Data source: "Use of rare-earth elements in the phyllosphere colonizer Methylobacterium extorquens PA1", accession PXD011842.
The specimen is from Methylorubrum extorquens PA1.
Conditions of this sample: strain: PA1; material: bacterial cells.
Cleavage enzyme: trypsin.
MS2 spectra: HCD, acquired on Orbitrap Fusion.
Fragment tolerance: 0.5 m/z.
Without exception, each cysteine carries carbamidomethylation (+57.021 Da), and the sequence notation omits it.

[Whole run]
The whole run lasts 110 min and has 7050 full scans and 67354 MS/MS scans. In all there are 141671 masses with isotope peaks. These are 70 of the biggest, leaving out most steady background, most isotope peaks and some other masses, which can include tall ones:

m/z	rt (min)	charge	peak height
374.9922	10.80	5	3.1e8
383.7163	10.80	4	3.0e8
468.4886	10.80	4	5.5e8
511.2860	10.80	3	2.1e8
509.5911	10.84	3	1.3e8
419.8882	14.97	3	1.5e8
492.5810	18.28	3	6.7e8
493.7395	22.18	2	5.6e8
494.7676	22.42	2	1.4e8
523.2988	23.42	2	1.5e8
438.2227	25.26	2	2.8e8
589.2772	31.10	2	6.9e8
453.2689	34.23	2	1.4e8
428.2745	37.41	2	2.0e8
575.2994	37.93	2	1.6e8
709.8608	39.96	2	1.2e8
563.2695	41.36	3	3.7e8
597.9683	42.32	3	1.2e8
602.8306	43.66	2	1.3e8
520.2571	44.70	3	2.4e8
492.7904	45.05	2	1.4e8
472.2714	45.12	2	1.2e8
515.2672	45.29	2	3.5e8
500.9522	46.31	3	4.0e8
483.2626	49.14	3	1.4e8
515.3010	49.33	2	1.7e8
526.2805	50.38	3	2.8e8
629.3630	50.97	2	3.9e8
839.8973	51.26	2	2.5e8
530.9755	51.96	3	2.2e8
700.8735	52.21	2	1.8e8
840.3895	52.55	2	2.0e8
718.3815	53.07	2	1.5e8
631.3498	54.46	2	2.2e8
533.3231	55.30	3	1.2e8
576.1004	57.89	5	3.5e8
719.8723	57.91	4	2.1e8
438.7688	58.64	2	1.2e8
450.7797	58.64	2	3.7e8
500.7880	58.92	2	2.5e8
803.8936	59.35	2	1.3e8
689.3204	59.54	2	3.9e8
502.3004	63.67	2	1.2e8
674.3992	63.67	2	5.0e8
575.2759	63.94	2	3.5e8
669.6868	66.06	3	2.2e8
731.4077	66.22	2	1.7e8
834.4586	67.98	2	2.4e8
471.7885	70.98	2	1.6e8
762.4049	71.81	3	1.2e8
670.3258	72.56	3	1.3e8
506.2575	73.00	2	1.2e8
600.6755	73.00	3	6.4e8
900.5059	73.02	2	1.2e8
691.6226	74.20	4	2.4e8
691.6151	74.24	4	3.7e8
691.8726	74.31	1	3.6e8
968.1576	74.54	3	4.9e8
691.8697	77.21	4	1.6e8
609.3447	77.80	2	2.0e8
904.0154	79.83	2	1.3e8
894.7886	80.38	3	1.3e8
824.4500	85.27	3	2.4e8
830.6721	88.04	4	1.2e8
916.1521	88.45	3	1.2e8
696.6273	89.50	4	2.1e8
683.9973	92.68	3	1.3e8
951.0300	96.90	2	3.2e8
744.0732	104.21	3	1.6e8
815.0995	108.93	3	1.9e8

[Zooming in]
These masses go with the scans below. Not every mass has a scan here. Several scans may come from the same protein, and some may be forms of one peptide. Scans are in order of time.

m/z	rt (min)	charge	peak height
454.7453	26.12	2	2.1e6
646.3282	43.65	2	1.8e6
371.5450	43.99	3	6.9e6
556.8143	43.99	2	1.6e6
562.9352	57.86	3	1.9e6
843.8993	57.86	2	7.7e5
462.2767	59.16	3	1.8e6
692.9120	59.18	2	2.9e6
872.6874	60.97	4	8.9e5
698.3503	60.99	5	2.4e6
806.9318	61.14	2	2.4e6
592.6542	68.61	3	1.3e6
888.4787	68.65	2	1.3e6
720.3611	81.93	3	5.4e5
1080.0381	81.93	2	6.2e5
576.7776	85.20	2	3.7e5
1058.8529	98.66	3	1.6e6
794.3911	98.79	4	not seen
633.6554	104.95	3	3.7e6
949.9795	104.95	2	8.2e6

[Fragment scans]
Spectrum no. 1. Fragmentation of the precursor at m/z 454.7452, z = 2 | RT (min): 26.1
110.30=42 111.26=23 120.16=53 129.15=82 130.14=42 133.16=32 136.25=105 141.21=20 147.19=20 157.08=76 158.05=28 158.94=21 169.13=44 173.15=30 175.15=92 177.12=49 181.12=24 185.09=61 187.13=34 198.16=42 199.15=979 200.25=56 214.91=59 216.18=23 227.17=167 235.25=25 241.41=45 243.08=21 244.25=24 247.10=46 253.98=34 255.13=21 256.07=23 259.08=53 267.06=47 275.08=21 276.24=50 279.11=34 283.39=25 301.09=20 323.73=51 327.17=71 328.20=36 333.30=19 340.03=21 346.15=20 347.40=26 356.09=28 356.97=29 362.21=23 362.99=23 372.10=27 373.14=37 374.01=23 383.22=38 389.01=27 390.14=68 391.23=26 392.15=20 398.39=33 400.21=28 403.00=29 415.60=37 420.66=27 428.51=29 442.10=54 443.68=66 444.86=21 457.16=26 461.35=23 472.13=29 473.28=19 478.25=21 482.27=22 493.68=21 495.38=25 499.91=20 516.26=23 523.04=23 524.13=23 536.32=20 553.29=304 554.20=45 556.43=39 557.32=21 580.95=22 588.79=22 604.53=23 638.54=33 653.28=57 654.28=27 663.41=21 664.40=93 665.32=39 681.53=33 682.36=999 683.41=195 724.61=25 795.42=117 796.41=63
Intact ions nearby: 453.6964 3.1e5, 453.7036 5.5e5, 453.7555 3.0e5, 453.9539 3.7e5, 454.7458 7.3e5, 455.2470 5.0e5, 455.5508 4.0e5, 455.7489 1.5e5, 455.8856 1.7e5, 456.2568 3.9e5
Marked peaks:
y1: 175.15
y2: 276.24
y3: 390.14
y4: 553.29
y5: 682.36
y6: 795.42
b2: 227.17
y1-H2O: 157.08
y4-NH3: 536.32
y5-H2O: 664.40
a2: 199.15
imm. Y: 136.25
y4 13C: 554.20
y5 13C: 683.41
y6 13C: 796.41
Leading candidate: LIEYNTR (99%)
Source protein: Phosphoribosylamine--glycine ligase (purD, B7L152, Methylorubrum extorquens)

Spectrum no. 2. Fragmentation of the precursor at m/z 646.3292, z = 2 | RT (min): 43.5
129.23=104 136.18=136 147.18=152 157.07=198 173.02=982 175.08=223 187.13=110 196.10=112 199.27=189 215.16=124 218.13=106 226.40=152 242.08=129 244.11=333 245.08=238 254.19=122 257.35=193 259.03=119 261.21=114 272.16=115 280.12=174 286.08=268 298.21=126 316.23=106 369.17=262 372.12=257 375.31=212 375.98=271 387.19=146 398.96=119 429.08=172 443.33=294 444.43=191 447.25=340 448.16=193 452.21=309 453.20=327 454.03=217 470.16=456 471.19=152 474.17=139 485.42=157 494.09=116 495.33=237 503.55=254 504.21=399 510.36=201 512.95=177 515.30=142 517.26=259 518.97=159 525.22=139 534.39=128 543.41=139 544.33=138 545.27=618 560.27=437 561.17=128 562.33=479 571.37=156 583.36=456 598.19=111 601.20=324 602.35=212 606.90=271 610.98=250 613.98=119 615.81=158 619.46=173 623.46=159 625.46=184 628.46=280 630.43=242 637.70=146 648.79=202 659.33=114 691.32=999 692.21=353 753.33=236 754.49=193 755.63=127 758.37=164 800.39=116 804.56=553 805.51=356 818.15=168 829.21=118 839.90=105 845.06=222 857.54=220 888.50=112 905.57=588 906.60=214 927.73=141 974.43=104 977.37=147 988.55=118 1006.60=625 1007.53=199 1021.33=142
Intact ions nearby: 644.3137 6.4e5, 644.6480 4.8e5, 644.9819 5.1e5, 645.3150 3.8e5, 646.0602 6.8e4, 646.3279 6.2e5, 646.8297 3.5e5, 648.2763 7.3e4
Marked peaks:
y1: 175.08
y4: 447.25
y5: 562.33
y6: 691.32
y7: 804.56
y8: 905.57
y8++: 453.20
y9: 1006.60
y9++: 504.21
y10++: 560.27
b1: 173.02
b2: 286.08
b3: 387.19
b5: 601.20
y1-H2O: 157.07
b3-H2O: 369.17
b4-H2O: 470.16
b5-H2O: 583.36
b4-H2O 13C: 471.19
y6 13C: 692.21
y7 13C: 805.51
y8 13C: 906.60
y9 13C: 1007.53
Leading candidate: [+43.0058]-EITTLEDGSKR (90%)
Source protein: 3-isopropylmalate dehydrogenase (leuB, A0AAX3WA53, Methylorubrum extorquens)

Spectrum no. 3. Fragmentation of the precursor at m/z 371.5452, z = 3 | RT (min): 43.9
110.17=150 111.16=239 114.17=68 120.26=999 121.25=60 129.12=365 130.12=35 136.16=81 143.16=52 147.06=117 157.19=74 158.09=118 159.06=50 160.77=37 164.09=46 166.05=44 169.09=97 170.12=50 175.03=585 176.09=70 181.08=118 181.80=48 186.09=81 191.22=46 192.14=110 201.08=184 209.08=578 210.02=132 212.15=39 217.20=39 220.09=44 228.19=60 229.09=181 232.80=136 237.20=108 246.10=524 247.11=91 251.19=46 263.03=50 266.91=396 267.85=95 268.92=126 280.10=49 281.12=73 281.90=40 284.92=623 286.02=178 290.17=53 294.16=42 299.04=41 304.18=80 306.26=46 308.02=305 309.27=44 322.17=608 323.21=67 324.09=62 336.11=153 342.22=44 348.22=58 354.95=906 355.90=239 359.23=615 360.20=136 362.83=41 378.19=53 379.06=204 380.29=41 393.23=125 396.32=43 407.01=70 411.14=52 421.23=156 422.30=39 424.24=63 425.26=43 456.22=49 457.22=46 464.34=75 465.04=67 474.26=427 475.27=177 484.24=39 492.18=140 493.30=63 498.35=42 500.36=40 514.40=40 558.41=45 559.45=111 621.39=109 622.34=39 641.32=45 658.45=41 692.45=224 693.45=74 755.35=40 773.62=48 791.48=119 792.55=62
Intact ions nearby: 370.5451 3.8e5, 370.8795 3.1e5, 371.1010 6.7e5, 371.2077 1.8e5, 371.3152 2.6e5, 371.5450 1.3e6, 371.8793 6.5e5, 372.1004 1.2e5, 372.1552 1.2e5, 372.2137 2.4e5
Marked peaks:
y1: 175.03
y2: 246.10
y3: 359.23
y4: 474.26
y5: 621.39
y6: 692.45
y7: 791.48
b3: 322.17
b4: 421.23
b5: 492.18
y1-NH3: 158.09
y2-NH3: 229.09
y3-NH3: 342.22
a3: 294.16
a4: 393.23
imm. H: 110.17
imm. F: 120.26
y3 13C: 360.20
b4 13C: 422.30
y4 13C: 475.27
b5 13C: 493.30
y5 13C: 622.34
y6 13C: 693.45
y7 13C: 792.55
Leading candidate: IAHVAFDLAR (99%)
Source protein: 3-isopropylmalate dehydrogenase (leuB, A0AAX3WA53, Methylorubrum extorquens)

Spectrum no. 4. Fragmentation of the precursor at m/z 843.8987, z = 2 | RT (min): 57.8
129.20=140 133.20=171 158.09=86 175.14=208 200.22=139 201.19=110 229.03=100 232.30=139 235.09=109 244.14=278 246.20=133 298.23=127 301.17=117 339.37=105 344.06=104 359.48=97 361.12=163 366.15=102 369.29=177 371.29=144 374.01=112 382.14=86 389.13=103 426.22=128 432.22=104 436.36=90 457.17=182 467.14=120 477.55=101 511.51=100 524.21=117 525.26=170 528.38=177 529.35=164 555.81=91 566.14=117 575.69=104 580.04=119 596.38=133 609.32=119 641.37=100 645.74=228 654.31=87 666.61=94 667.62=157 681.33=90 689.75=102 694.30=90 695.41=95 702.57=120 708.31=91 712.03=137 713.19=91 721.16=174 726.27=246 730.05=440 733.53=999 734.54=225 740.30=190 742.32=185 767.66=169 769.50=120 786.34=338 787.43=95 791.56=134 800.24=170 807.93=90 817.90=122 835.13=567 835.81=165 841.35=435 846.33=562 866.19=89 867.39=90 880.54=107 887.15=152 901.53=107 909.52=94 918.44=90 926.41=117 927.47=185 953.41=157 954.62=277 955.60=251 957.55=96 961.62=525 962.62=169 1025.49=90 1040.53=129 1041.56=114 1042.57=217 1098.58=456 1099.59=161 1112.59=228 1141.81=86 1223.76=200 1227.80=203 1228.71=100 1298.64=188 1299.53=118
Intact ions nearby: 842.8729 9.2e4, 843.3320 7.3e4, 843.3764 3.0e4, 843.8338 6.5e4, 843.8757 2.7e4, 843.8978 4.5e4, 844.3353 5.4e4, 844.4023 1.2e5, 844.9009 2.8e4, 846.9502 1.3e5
Marked peaks:
y1: 175.14
y2: 246.20
y7: 733.53
y8: 846.33
y9: 961.62
y10: 1098.58
y11: 1227.80
y12: 1298.64
y13++: 730.05
y14++: 786.34
b2: 229.03
b3: 389.13
b6: 726.27
b7: 841.35
b8: 954.62
y1-NH3: 158.09
b3-H2O: 371.29
b6-H2O: 708.31
a3: 361.12
a4: 432.22
parent-H2O++: 835.13
y7 13C: 734.54
y9 13C: 962.62
y10 13C: 1099.59
y11 13C: 1228.71
y12 13C: 1299.53
Leading candidate: DLCAEHDIPTAAFAR (99%)
Source protein: Phosphoribosylamine--glycine ligase (purD, B7L152, Methylorubrum extorquens)

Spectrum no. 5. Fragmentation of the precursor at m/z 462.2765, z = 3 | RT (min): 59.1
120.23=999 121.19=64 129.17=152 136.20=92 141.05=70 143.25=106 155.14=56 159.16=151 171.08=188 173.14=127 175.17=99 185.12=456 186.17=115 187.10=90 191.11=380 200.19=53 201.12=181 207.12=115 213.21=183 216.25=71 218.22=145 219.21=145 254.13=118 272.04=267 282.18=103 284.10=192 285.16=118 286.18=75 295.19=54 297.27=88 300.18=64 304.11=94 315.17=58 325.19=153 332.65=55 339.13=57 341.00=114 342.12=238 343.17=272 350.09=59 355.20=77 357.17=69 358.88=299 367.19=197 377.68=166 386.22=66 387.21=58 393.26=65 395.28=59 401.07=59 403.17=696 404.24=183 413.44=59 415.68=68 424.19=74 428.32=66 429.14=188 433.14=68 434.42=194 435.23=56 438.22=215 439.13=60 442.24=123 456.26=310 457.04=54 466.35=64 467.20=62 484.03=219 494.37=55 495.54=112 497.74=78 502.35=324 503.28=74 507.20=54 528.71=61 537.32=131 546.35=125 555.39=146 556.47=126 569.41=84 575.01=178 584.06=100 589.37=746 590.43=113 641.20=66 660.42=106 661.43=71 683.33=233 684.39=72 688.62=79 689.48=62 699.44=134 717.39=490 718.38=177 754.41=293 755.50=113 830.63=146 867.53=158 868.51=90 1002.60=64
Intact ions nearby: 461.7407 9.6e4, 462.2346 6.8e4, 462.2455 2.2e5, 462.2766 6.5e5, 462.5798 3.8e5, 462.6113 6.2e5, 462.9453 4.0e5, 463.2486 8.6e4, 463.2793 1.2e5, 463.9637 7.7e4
Marked peaks:
y2: 218.22
y4: 403.17
y5: 502.35
y6: 589.37
y7: 660.42
y8: 717.39
y9: 830.63
y9++: 415.68
y11: 1002.60
b2: 213.21
b3: 284.10
b6: 555.39
y1-H2O: 129.17
y2-H2O: 200.19
y2-NH3: 201.12
y4-NH3: 386.22
b5-H2O: 466.35
b6-H2O: 537.32
a2: 185.12
b10++ or y10-H2O++: 442.24
parent-H2O+++: 456.26
y4 13C: 404.24
y5 13C: 503.28
y6 13C: 590.43
y8 13C: 718.38
Leading candidate: VLAVTALGASVGQAK (99%)
Source protein: Phosphoribosylamine--glycine ligase (purD, B7L152, Methylorubrum extorquens)

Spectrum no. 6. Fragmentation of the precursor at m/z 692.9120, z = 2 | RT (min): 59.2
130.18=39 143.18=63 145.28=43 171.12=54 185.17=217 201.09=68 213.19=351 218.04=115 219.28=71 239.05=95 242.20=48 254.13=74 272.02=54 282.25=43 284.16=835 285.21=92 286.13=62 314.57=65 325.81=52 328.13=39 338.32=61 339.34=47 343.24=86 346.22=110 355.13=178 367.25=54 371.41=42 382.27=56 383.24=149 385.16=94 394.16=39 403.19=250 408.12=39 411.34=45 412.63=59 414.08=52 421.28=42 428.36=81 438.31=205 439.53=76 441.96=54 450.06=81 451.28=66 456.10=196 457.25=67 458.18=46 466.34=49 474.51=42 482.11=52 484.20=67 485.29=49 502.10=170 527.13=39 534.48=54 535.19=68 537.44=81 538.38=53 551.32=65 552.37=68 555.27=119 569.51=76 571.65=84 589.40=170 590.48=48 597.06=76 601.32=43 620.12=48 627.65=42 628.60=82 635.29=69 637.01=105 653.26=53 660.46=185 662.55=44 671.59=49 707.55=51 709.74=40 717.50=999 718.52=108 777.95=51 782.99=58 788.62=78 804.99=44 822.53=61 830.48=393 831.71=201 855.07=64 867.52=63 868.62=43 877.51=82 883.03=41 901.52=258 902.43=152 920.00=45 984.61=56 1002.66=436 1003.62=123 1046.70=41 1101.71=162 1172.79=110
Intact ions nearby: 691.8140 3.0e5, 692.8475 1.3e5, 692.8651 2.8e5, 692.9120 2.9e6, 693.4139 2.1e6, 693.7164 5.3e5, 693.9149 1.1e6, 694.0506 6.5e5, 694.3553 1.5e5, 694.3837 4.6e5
Same neutral mass as scan 5, at another charge and at about the same time. Recurring here: scan 5's b6, y2, y4, y6, y7, y8, y9 and y11.
Marked peaks:
y2: 218.04
y3: 346.22
y4: 403.19
y6: 589.40
y7: 660.46
y8: 717.50
y9: 830.48
y10: 901.52
y11: 1002.66
y12: 1101.71
y13: 1172.79
b2: 213.19
b3: 284.16
b4: 383.24
b6: 555.27
y1-NH3: 130.18
y2-NH3: 201.09
y4-H2O: 385.16
y11-H2O: 984.61
b5-H2O: 466.34
b6-H2O: 537.44
b8-H2O: 707.55
a2: 185.17
a4: 355.13
y5 or y11++: 502.10
y6 13C: 590.48
y8 13C: 718.52
y10 13C: 902.43
y11 13C: 1003.62
Leading candidate: VLAVTALGASVGQAK (99%)
Source protein: Phosphoribosylamine--glycine ligase (purD, B7L152, Methylorubrum extorquens)

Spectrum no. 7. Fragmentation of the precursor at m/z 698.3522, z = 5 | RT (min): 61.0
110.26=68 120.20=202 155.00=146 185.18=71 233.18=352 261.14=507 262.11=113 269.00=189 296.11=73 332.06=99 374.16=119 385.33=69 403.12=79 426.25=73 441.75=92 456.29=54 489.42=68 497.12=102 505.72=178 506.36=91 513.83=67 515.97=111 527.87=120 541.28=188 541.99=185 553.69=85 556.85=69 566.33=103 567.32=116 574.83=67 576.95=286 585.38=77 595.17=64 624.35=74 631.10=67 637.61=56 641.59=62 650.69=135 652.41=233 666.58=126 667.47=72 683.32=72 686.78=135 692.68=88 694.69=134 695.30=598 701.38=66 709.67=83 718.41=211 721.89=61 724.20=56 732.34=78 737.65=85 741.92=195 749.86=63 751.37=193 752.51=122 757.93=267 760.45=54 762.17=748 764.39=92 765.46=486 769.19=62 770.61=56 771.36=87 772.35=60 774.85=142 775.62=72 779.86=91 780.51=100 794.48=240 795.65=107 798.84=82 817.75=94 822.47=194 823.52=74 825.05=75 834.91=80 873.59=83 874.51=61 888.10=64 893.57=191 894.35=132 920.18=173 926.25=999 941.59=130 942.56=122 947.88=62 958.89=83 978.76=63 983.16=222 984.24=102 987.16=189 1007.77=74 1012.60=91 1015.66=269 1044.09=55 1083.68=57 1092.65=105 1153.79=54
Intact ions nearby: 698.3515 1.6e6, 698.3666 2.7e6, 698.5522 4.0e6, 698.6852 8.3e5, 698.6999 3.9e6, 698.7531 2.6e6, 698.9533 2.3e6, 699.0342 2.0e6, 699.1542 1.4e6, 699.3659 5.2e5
Marked peaks:
y5: 652.41
y6: 751.37
y7: 822.47
y8: 893.57
y9++: 515.97
y16+++: 576.95
y20++: 1092.65
y26+++: 926.25
y28+++: 983.16
b2: 261.14
b3: 374.16
b19++: 987.16
y9-H2O: 1012.60
a2: 233.18
imm. H: 110.26
imm. F: 120.20
y6 13C: 752.51
y7 13C: 823.52
Leading candidate: LFIAPGNPGTAQHGENRPDLAVSDHAAVVAFCR (99%)
Source protein: Phosphoribosylamine--glycine ligase (purD, B7L152, Methylorubrum extorquens)

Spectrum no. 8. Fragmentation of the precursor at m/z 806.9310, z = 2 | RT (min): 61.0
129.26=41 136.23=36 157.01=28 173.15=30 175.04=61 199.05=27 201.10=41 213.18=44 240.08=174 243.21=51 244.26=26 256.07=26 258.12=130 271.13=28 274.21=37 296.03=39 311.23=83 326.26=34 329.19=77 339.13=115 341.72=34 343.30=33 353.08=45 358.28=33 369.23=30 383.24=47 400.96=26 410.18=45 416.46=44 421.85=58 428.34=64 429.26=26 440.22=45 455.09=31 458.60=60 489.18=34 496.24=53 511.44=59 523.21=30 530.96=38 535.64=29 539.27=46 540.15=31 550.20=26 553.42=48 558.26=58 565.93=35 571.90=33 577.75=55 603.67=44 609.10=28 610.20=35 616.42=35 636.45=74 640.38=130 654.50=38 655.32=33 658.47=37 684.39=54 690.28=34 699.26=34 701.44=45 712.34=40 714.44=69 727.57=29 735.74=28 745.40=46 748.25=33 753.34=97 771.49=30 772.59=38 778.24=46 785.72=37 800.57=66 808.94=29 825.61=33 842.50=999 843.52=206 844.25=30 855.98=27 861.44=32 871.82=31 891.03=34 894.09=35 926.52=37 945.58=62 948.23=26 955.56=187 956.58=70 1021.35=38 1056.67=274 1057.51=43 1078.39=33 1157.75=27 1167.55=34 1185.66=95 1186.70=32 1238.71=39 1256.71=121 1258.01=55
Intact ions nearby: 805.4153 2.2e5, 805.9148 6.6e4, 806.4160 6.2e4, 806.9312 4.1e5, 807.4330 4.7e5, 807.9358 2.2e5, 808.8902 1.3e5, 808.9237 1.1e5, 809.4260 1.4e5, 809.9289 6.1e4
Marked peaks:
y2: 274.21
y6: 616.42
y7: 745.40
y8: 842.50
y9: 955.56
y10: 1056.67
y11: 1185.66
y12: 1256.71
b3: 258.12
b5: 428.34
b7: 658.47
b8: 771.49
y12-H2O: 1238.71
b3-H2O: 240.08
b4-H2O: 339.13
b6-H2O: 539.27
b7-H2O: 640.38
b8-H2O: 753.34
a4: 329.19
y8 13C: 843.52
y9 13C: 956.58
y10 13C: 1057.51
y11 13C: 1186.70
Leading candidate: GVTVAETLPEAEAAVR (99%)
Source protein: Phosphoribosylamine--glycine ligase (purD, B7L152, Methylorubrum extorquens)

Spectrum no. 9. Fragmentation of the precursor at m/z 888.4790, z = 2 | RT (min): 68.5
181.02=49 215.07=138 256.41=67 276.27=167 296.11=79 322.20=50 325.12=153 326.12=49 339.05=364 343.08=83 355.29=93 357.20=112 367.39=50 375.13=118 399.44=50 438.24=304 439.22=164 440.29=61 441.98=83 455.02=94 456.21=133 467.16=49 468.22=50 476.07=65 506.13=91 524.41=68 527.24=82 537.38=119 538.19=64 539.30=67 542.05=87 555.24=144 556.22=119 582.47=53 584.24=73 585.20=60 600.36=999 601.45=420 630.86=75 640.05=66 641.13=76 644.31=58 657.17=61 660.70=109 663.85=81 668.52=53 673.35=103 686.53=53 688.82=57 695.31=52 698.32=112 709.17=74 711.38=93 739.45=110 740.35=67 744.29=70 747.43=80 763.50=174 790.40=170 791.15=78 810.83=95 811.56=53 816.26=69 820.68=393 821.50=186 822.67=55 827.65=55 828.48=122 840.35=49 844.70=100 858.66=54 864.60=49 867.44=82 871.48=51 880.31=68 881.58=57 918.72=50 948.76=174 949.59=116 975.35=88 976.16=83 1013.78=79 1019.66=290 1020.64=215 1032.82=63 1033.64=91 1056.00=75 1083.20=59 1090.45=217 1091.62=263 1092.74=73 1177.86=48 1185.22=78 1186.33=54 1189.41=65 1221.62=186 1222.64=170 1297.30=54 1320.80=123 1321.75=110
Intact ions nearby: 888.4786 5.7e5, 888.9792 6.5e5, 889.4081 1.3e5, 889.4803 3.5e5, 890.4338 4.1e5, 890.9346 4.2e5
Marked peaks:
y2: 276.27
y3: 375.13
y6: 600.36
y7: 763.50
y8: 820.68
y9: 948.76
y10: 1019.66
y11: 1090.45
y12: 1221.62
y13: 1320.80
b3: 256.41
b4: 357.20
b5: 456.21
b6: 555.24
b7: 686.53
b9: 828.48
b11: 1013.78
y6-H2O: 582.47
b4-H2O: 339.05
b5-H2O: 438.24
b6-H2O: 537.38
b7-H2O: 668.52
b8-H2O: 739.45
y6 13C: 601.45
b8-H2O 13C: 740.35
y8 13C: 821.50
y9 13C: 949.59
y10 13C: 1020.64
y12 13C: 1222.64
y13 13C: 1321.75
Leading candidate: AALTVVMAAQGYPGAVTR (99%)
Source protein: Phosphoribosylamine--glycine ligase (purD, B7L152, Methylorubrum extorquens)

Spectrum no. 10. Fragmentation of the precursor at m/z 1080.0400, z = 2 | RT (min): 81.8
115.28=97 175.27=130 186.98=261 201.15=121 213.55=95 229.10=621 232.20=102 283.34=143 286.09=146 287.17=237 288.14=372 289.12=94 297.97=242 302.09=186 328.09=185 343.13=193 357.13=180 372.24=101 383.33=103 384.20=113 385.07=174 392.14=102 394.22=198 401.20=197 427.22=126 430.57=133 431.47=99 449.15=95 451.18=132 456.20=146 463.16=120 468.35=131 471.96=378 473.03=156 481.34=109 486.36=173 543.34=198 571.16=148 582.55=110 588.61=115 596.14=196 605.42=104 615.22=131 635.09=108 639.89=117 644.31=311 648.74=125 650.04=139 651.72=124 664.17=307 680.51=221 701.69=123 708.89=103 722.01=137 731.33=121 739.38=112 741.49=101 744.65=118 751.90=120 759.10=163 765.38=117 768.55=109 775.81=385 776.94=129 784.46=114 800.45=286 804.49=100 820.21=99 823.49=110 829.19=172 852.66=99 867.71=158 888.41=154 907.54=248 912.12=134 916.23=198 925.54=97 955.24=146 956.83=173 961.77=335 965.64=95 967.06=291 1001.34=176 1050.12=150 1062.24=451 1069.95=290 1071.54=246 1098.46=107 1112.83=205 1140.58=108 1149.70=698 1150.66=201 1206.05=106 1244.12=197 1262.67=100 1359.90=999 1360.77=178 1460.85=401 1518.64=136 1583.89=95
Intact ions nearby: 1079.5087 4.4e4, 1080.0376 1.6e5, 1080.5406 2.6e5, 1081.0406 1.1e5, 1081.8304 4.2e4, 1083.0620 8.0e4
Marked peaks:
y1: 175.27
y2: 288.14
y3: 401.20
y6: 644.31
y7: 775.81
y9: 961.77
y10: 1062.24
y11: 1149.70
y12: 1262.67
y13: 1359.90
y13++: 680.51
y14: 1460.85
y16++: 823.49
b2: 229.10
b3: 328.09
b4: 385.07
b6: 571.16
b8: 800.45
y3-H2O: 383.33
a2: 201.15
a5: 486.36
a6: 543.34
y7 13C: 776.94
y11 13C: 1150.66
y13 13C: 1360.77
Leading candidate: DIVGEGQTPISTGEMGDAILR (99%)
Source protein: 3-isopropylmalate dehydrogenase (leuB, A0AAX3WA53, Methylorubrum extorquens)

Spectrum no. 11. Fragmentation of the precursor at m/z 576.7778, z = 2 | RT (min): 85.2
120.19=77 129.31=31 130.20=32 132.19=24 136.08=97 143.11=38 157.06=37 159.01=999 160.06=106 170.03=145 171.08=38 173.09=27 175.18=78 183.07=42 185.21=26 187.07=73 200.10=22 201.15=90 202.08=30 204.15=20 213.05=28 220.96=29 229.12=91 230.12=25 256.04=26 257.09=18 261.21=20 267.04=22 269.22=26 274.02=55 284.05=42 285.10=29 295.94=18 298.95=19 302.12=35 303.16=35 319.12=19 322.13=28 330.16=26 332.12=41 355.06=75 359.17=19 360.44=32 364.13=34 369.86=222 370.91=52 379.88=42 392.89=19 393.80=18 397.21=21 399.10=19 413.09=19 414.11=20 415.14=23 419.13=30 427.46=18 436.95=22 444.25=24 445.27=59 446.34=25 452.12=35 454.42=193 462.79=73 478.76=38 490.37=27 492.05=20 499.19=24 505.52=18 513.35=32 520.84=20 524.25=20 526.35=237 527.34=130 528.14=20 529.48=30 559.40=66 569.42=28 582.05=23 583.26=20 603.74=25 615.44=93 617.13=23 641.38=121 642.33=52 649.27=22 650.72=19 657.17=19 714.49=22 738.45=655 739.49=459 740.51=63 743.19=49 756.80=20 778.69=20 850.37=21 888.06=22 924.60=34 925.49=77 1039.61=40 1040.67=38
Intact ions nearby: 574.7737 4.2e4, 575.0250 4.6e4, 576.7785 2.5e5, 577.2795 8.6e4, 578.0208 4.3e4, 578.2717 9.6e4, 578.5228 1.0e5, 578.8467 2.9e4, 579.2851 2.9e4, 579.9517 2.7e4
Marked peaks:
y1: 175.18
y4: 526.35
y5: 641.38
y6: 738.45
y6++: 369.86
y8: 1039.61
b2: 229.12
b3-H2O: 397.21
a2: 201.15
imm. F: 120.19
imm. W: 159.01
y5 13C: 642.33
Leading candidate: IDWPDGFFR (99%)
Source protein: Phosphoribosylamine--glycine ligase (purD, B7L152, Methylorubrum extorquens)

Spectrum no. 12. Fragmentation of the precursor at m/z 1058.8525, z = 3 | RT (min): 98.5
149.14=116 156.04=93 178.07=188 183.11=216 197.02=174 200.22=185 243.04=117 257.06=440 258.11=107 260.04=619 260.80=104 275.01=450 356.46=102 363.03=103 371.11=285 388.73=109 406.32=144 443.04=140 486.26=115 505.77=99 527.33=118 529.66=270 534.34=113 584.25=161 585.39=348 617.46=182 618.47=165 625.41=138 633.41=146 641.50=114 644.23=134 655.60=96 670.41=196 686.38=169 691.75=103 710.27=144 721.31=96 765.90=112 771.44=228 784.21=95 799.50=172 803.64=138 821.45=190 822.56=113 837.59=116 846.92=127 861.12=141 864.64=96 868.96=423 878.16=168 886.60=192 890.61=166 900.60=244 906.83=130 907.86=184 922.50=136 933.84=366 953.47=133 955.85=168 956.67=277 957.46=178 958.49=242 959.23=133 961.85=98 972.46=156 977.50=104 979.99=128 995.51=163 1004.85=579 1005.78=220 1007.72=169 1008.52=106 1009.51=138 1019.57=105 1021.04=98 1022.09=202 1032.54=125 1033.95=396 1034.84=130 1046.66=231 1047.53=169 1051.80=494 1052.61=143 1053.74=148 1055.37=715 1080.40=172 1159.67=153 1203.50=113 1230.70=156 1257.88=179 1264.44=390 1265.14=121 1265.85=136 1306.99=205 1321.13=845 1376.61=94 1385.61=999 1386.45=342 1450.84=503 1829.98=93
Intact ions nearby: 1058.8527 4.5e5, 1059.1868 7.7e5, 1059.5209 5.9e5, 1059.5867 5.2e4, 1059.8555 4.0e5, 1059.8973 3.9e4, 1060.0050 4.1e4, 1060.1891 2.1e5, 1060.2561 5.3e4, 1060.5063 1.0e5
Marked peaks:
y3: 275.01
y4: 406.32
y8: 933.84
y9: 1046.66
y10: 1159.67
y11: 1230.70
b4: 486.26
b5: 585.39
b7: 771.44
b9: 956.67
b10++: 529.66
b16++: 821.45
b18: 1829.98
b24++: 1264.44
b25++: 1321.13
b26++: 1385.61
b27++: 1450.84
b29+++: 1033.95
y3-H2O: 257.06
b17-H2O++: 878.16
y9 13C: 1047.53
Leading candidate: TRDIVGEGQTPISTGEMGDAILRELEMQAG (99%)
Source protein: 3-isopropylmalate dehydrogenase (leuB, A0AAX3WA53, Methylorubrum extorquens)

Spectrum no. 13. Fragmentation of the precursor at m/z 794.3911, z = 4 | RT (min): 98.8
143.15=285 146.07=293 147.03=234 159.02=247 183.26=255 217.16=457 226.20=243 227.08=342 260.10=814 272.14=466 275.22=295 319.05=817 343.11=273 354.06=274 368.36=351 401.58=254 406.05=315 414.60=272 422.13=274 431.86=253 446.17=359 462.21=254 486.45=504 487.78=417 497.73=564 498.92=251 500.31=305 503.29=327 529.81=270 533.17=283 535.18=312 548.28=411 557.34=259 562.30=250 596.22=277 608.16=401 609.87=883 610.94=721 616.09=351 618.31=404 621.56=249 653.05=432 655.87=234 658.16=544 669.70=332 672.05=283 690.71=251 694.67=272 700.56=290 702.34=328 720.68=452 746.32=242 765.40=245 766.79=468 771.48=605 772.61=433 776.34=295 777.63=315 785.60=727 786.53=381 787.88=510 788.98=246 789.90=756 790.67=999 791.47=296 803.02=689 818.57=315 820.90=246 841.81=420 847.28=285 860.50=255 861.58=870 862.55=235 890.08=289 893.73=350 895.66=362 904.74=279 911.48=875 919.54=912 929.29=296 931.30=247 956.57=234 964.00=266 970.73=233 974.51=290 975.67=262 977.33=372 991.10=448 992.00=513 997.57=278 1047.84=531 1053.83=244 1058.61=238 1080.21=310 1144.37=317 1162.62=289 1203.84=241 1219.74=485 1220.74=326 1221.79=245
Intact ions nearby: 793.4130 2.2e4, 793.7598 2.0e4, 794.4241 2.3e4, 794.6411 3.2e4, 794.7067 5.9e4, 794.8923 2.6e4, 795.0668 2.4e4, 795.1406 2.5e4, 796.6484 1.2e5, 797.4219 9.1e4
The same neutral mass as scan 12, in a different charge state and at about the same time. The peaks in common include that scan's b4, b7, b9, y3 and y4.
Marked peaks:
y3: 275.22
y4: 406.05
y5: 535.18
y16++: 860.50
b4: 486.45
b7: 771.48
b9: 956.57
b19-H2O++: 964.00
a5: 557.34
parent-H2O++++: 789.90
Leading candidate: TRDIVGEGQTPISTGEMGDAILRELEMQAG (90%)
Source protein: 3-isopropylmalate dehydrogenase (leuB, A0AAX3WA53, Methylorubrum extorquens)

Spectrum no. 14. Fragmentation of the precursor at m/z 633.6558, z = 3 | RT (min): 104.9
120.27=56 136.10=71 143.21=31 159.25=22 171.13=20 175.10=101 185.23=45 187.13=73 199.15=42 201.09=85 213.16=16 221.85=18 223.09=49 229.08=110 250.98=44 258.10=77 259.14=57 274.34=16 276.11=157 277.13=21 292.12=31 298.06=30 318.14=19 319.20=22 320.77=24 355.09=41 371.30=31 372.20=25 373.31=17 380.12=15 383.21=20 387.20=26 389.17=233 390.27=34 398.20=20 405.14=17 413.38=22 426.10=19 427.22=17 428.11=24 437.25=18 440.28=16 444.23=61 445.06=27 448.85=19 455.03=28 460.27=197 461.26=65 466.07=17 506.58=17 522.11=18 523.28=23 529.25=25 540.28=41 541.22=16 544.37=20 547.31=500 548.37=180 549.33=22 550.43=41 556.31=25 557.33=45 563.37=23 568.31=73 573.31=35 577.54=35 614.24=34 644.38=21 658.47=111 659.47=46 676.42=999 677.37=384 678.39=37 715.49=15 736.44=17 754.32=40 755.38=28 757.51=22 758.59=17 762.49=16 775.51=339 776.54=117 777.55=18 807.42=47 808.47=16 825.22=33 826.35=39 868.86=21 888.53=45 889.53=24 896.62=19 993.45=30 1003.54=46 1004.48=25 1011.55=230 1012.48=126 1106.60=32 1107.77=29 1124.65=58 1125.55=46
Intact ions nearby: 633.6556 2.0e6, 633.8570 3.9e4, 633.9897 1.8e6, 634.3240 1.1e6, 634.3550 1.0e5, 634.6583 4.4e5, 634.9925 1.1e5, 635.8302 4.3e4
Marked peaks:
y1: 175.10
y2: 276.11
y3: 389.17
y4: 460.27
y5: 547.31
y6: 676.42
y7: 775.51
y8: 888.53
y9: 1003.54
y11++: 573.31
b2: 250.98
b5: 568.31
b7: 754.32
b10: 1011.55
b11: 1124.65
y3-H2O: 371.30
b8-H2O: 807.42
a2: 223.09
y3 13C: 390.27
y4 13C: 461.26
y5 13C: 548.37
y6 13C: 677.37
y7 13C: 776.54
b8-H2O 13C: 808.47
y8 13C: 889.53
y9 13C: 1004.48
b10 13C: 1012.48
b11 13C: 1125.55
Leading candidate: YSFGLGEAADLVESAITR (99%)
Source protein: 3-isopropylmalate dehydrogenase (leuB, A0AAX3WA53, Methylorubrum extorquens)

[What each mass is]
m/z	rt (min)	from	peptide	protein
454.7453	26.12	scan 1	LIEYNTR	purD
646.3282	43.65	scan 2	[+43.0058]-EITTLEDGSKR	leuB
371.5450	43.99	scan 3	IAHVAFDLAR	leuB
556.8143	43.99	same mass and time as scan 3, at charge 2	IAHVAFDLAR	leuB
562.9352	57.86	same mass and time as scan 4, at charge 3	DLCAEHDIPTAAFAR	purD
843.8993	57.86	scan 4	DLCAEHDIPTAAFAR	purD
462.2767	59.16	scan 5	VLAVTALGASVGQAK	purD
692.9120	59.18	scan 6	VLAVTALGASVGQAK	purD
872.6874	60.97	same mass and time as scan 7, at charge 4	LFIAPGNPGTAQHGENRPDLAVSDHAAVVAFCR	purD
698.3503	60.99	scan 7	LFIAPGNPGTAQHGENRPDLAVSDHAAVVAFCR	purD
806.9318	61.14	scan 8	GVTVAETLPEAEAAVR	purD
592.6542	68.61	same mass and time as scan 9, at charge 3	AALTVVMAAQGYPGAVTR	purD
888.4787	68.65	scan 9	AALTVVMAAQGYPGAVTR	purD
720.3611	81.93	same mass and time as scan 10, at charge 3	DIVGEGQTPISTGEMGDAILR	leuB
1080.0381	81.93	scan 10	DIVGEGQTPISTGEMGDAILR	leuB
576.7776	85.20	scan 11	IDWPDGFFR	purD
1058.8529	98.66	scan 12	TRDIVGEGQTPISTGEMGDAILRELEMQAG	leuB
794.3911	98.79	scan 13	TRDIVGEGQTPISTGEMGDAILRELEMQAG	leuB
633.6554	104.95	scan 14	YSFGLGEAADLVESAITR	leuB
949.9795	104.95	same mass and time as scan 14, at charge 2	YSFGLGEAADLVESAITR	leuB

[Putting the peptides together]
- Scans 1, 4, 5, 6, 7, 8, 9 and 11: 7 peptides of Phosphoribosylamine--glycine ligase (purD, B7L152, Methylorubrum extorquens). These scans cover residues 32-64, 113-127, 157-172, 282-288, 329-346, 386-400 and 410-418 of its 435 residues.
- Scans 2, 3, 10, 12, 13 and 14: 5 peptides of 3-isopropylmalate dehydrogenase (leuB, A0AAX3WA53, Methylorubrum extorquens). These scans cover residues 148-158, 173-182, 315-332 and 340-369 of its 369 residues.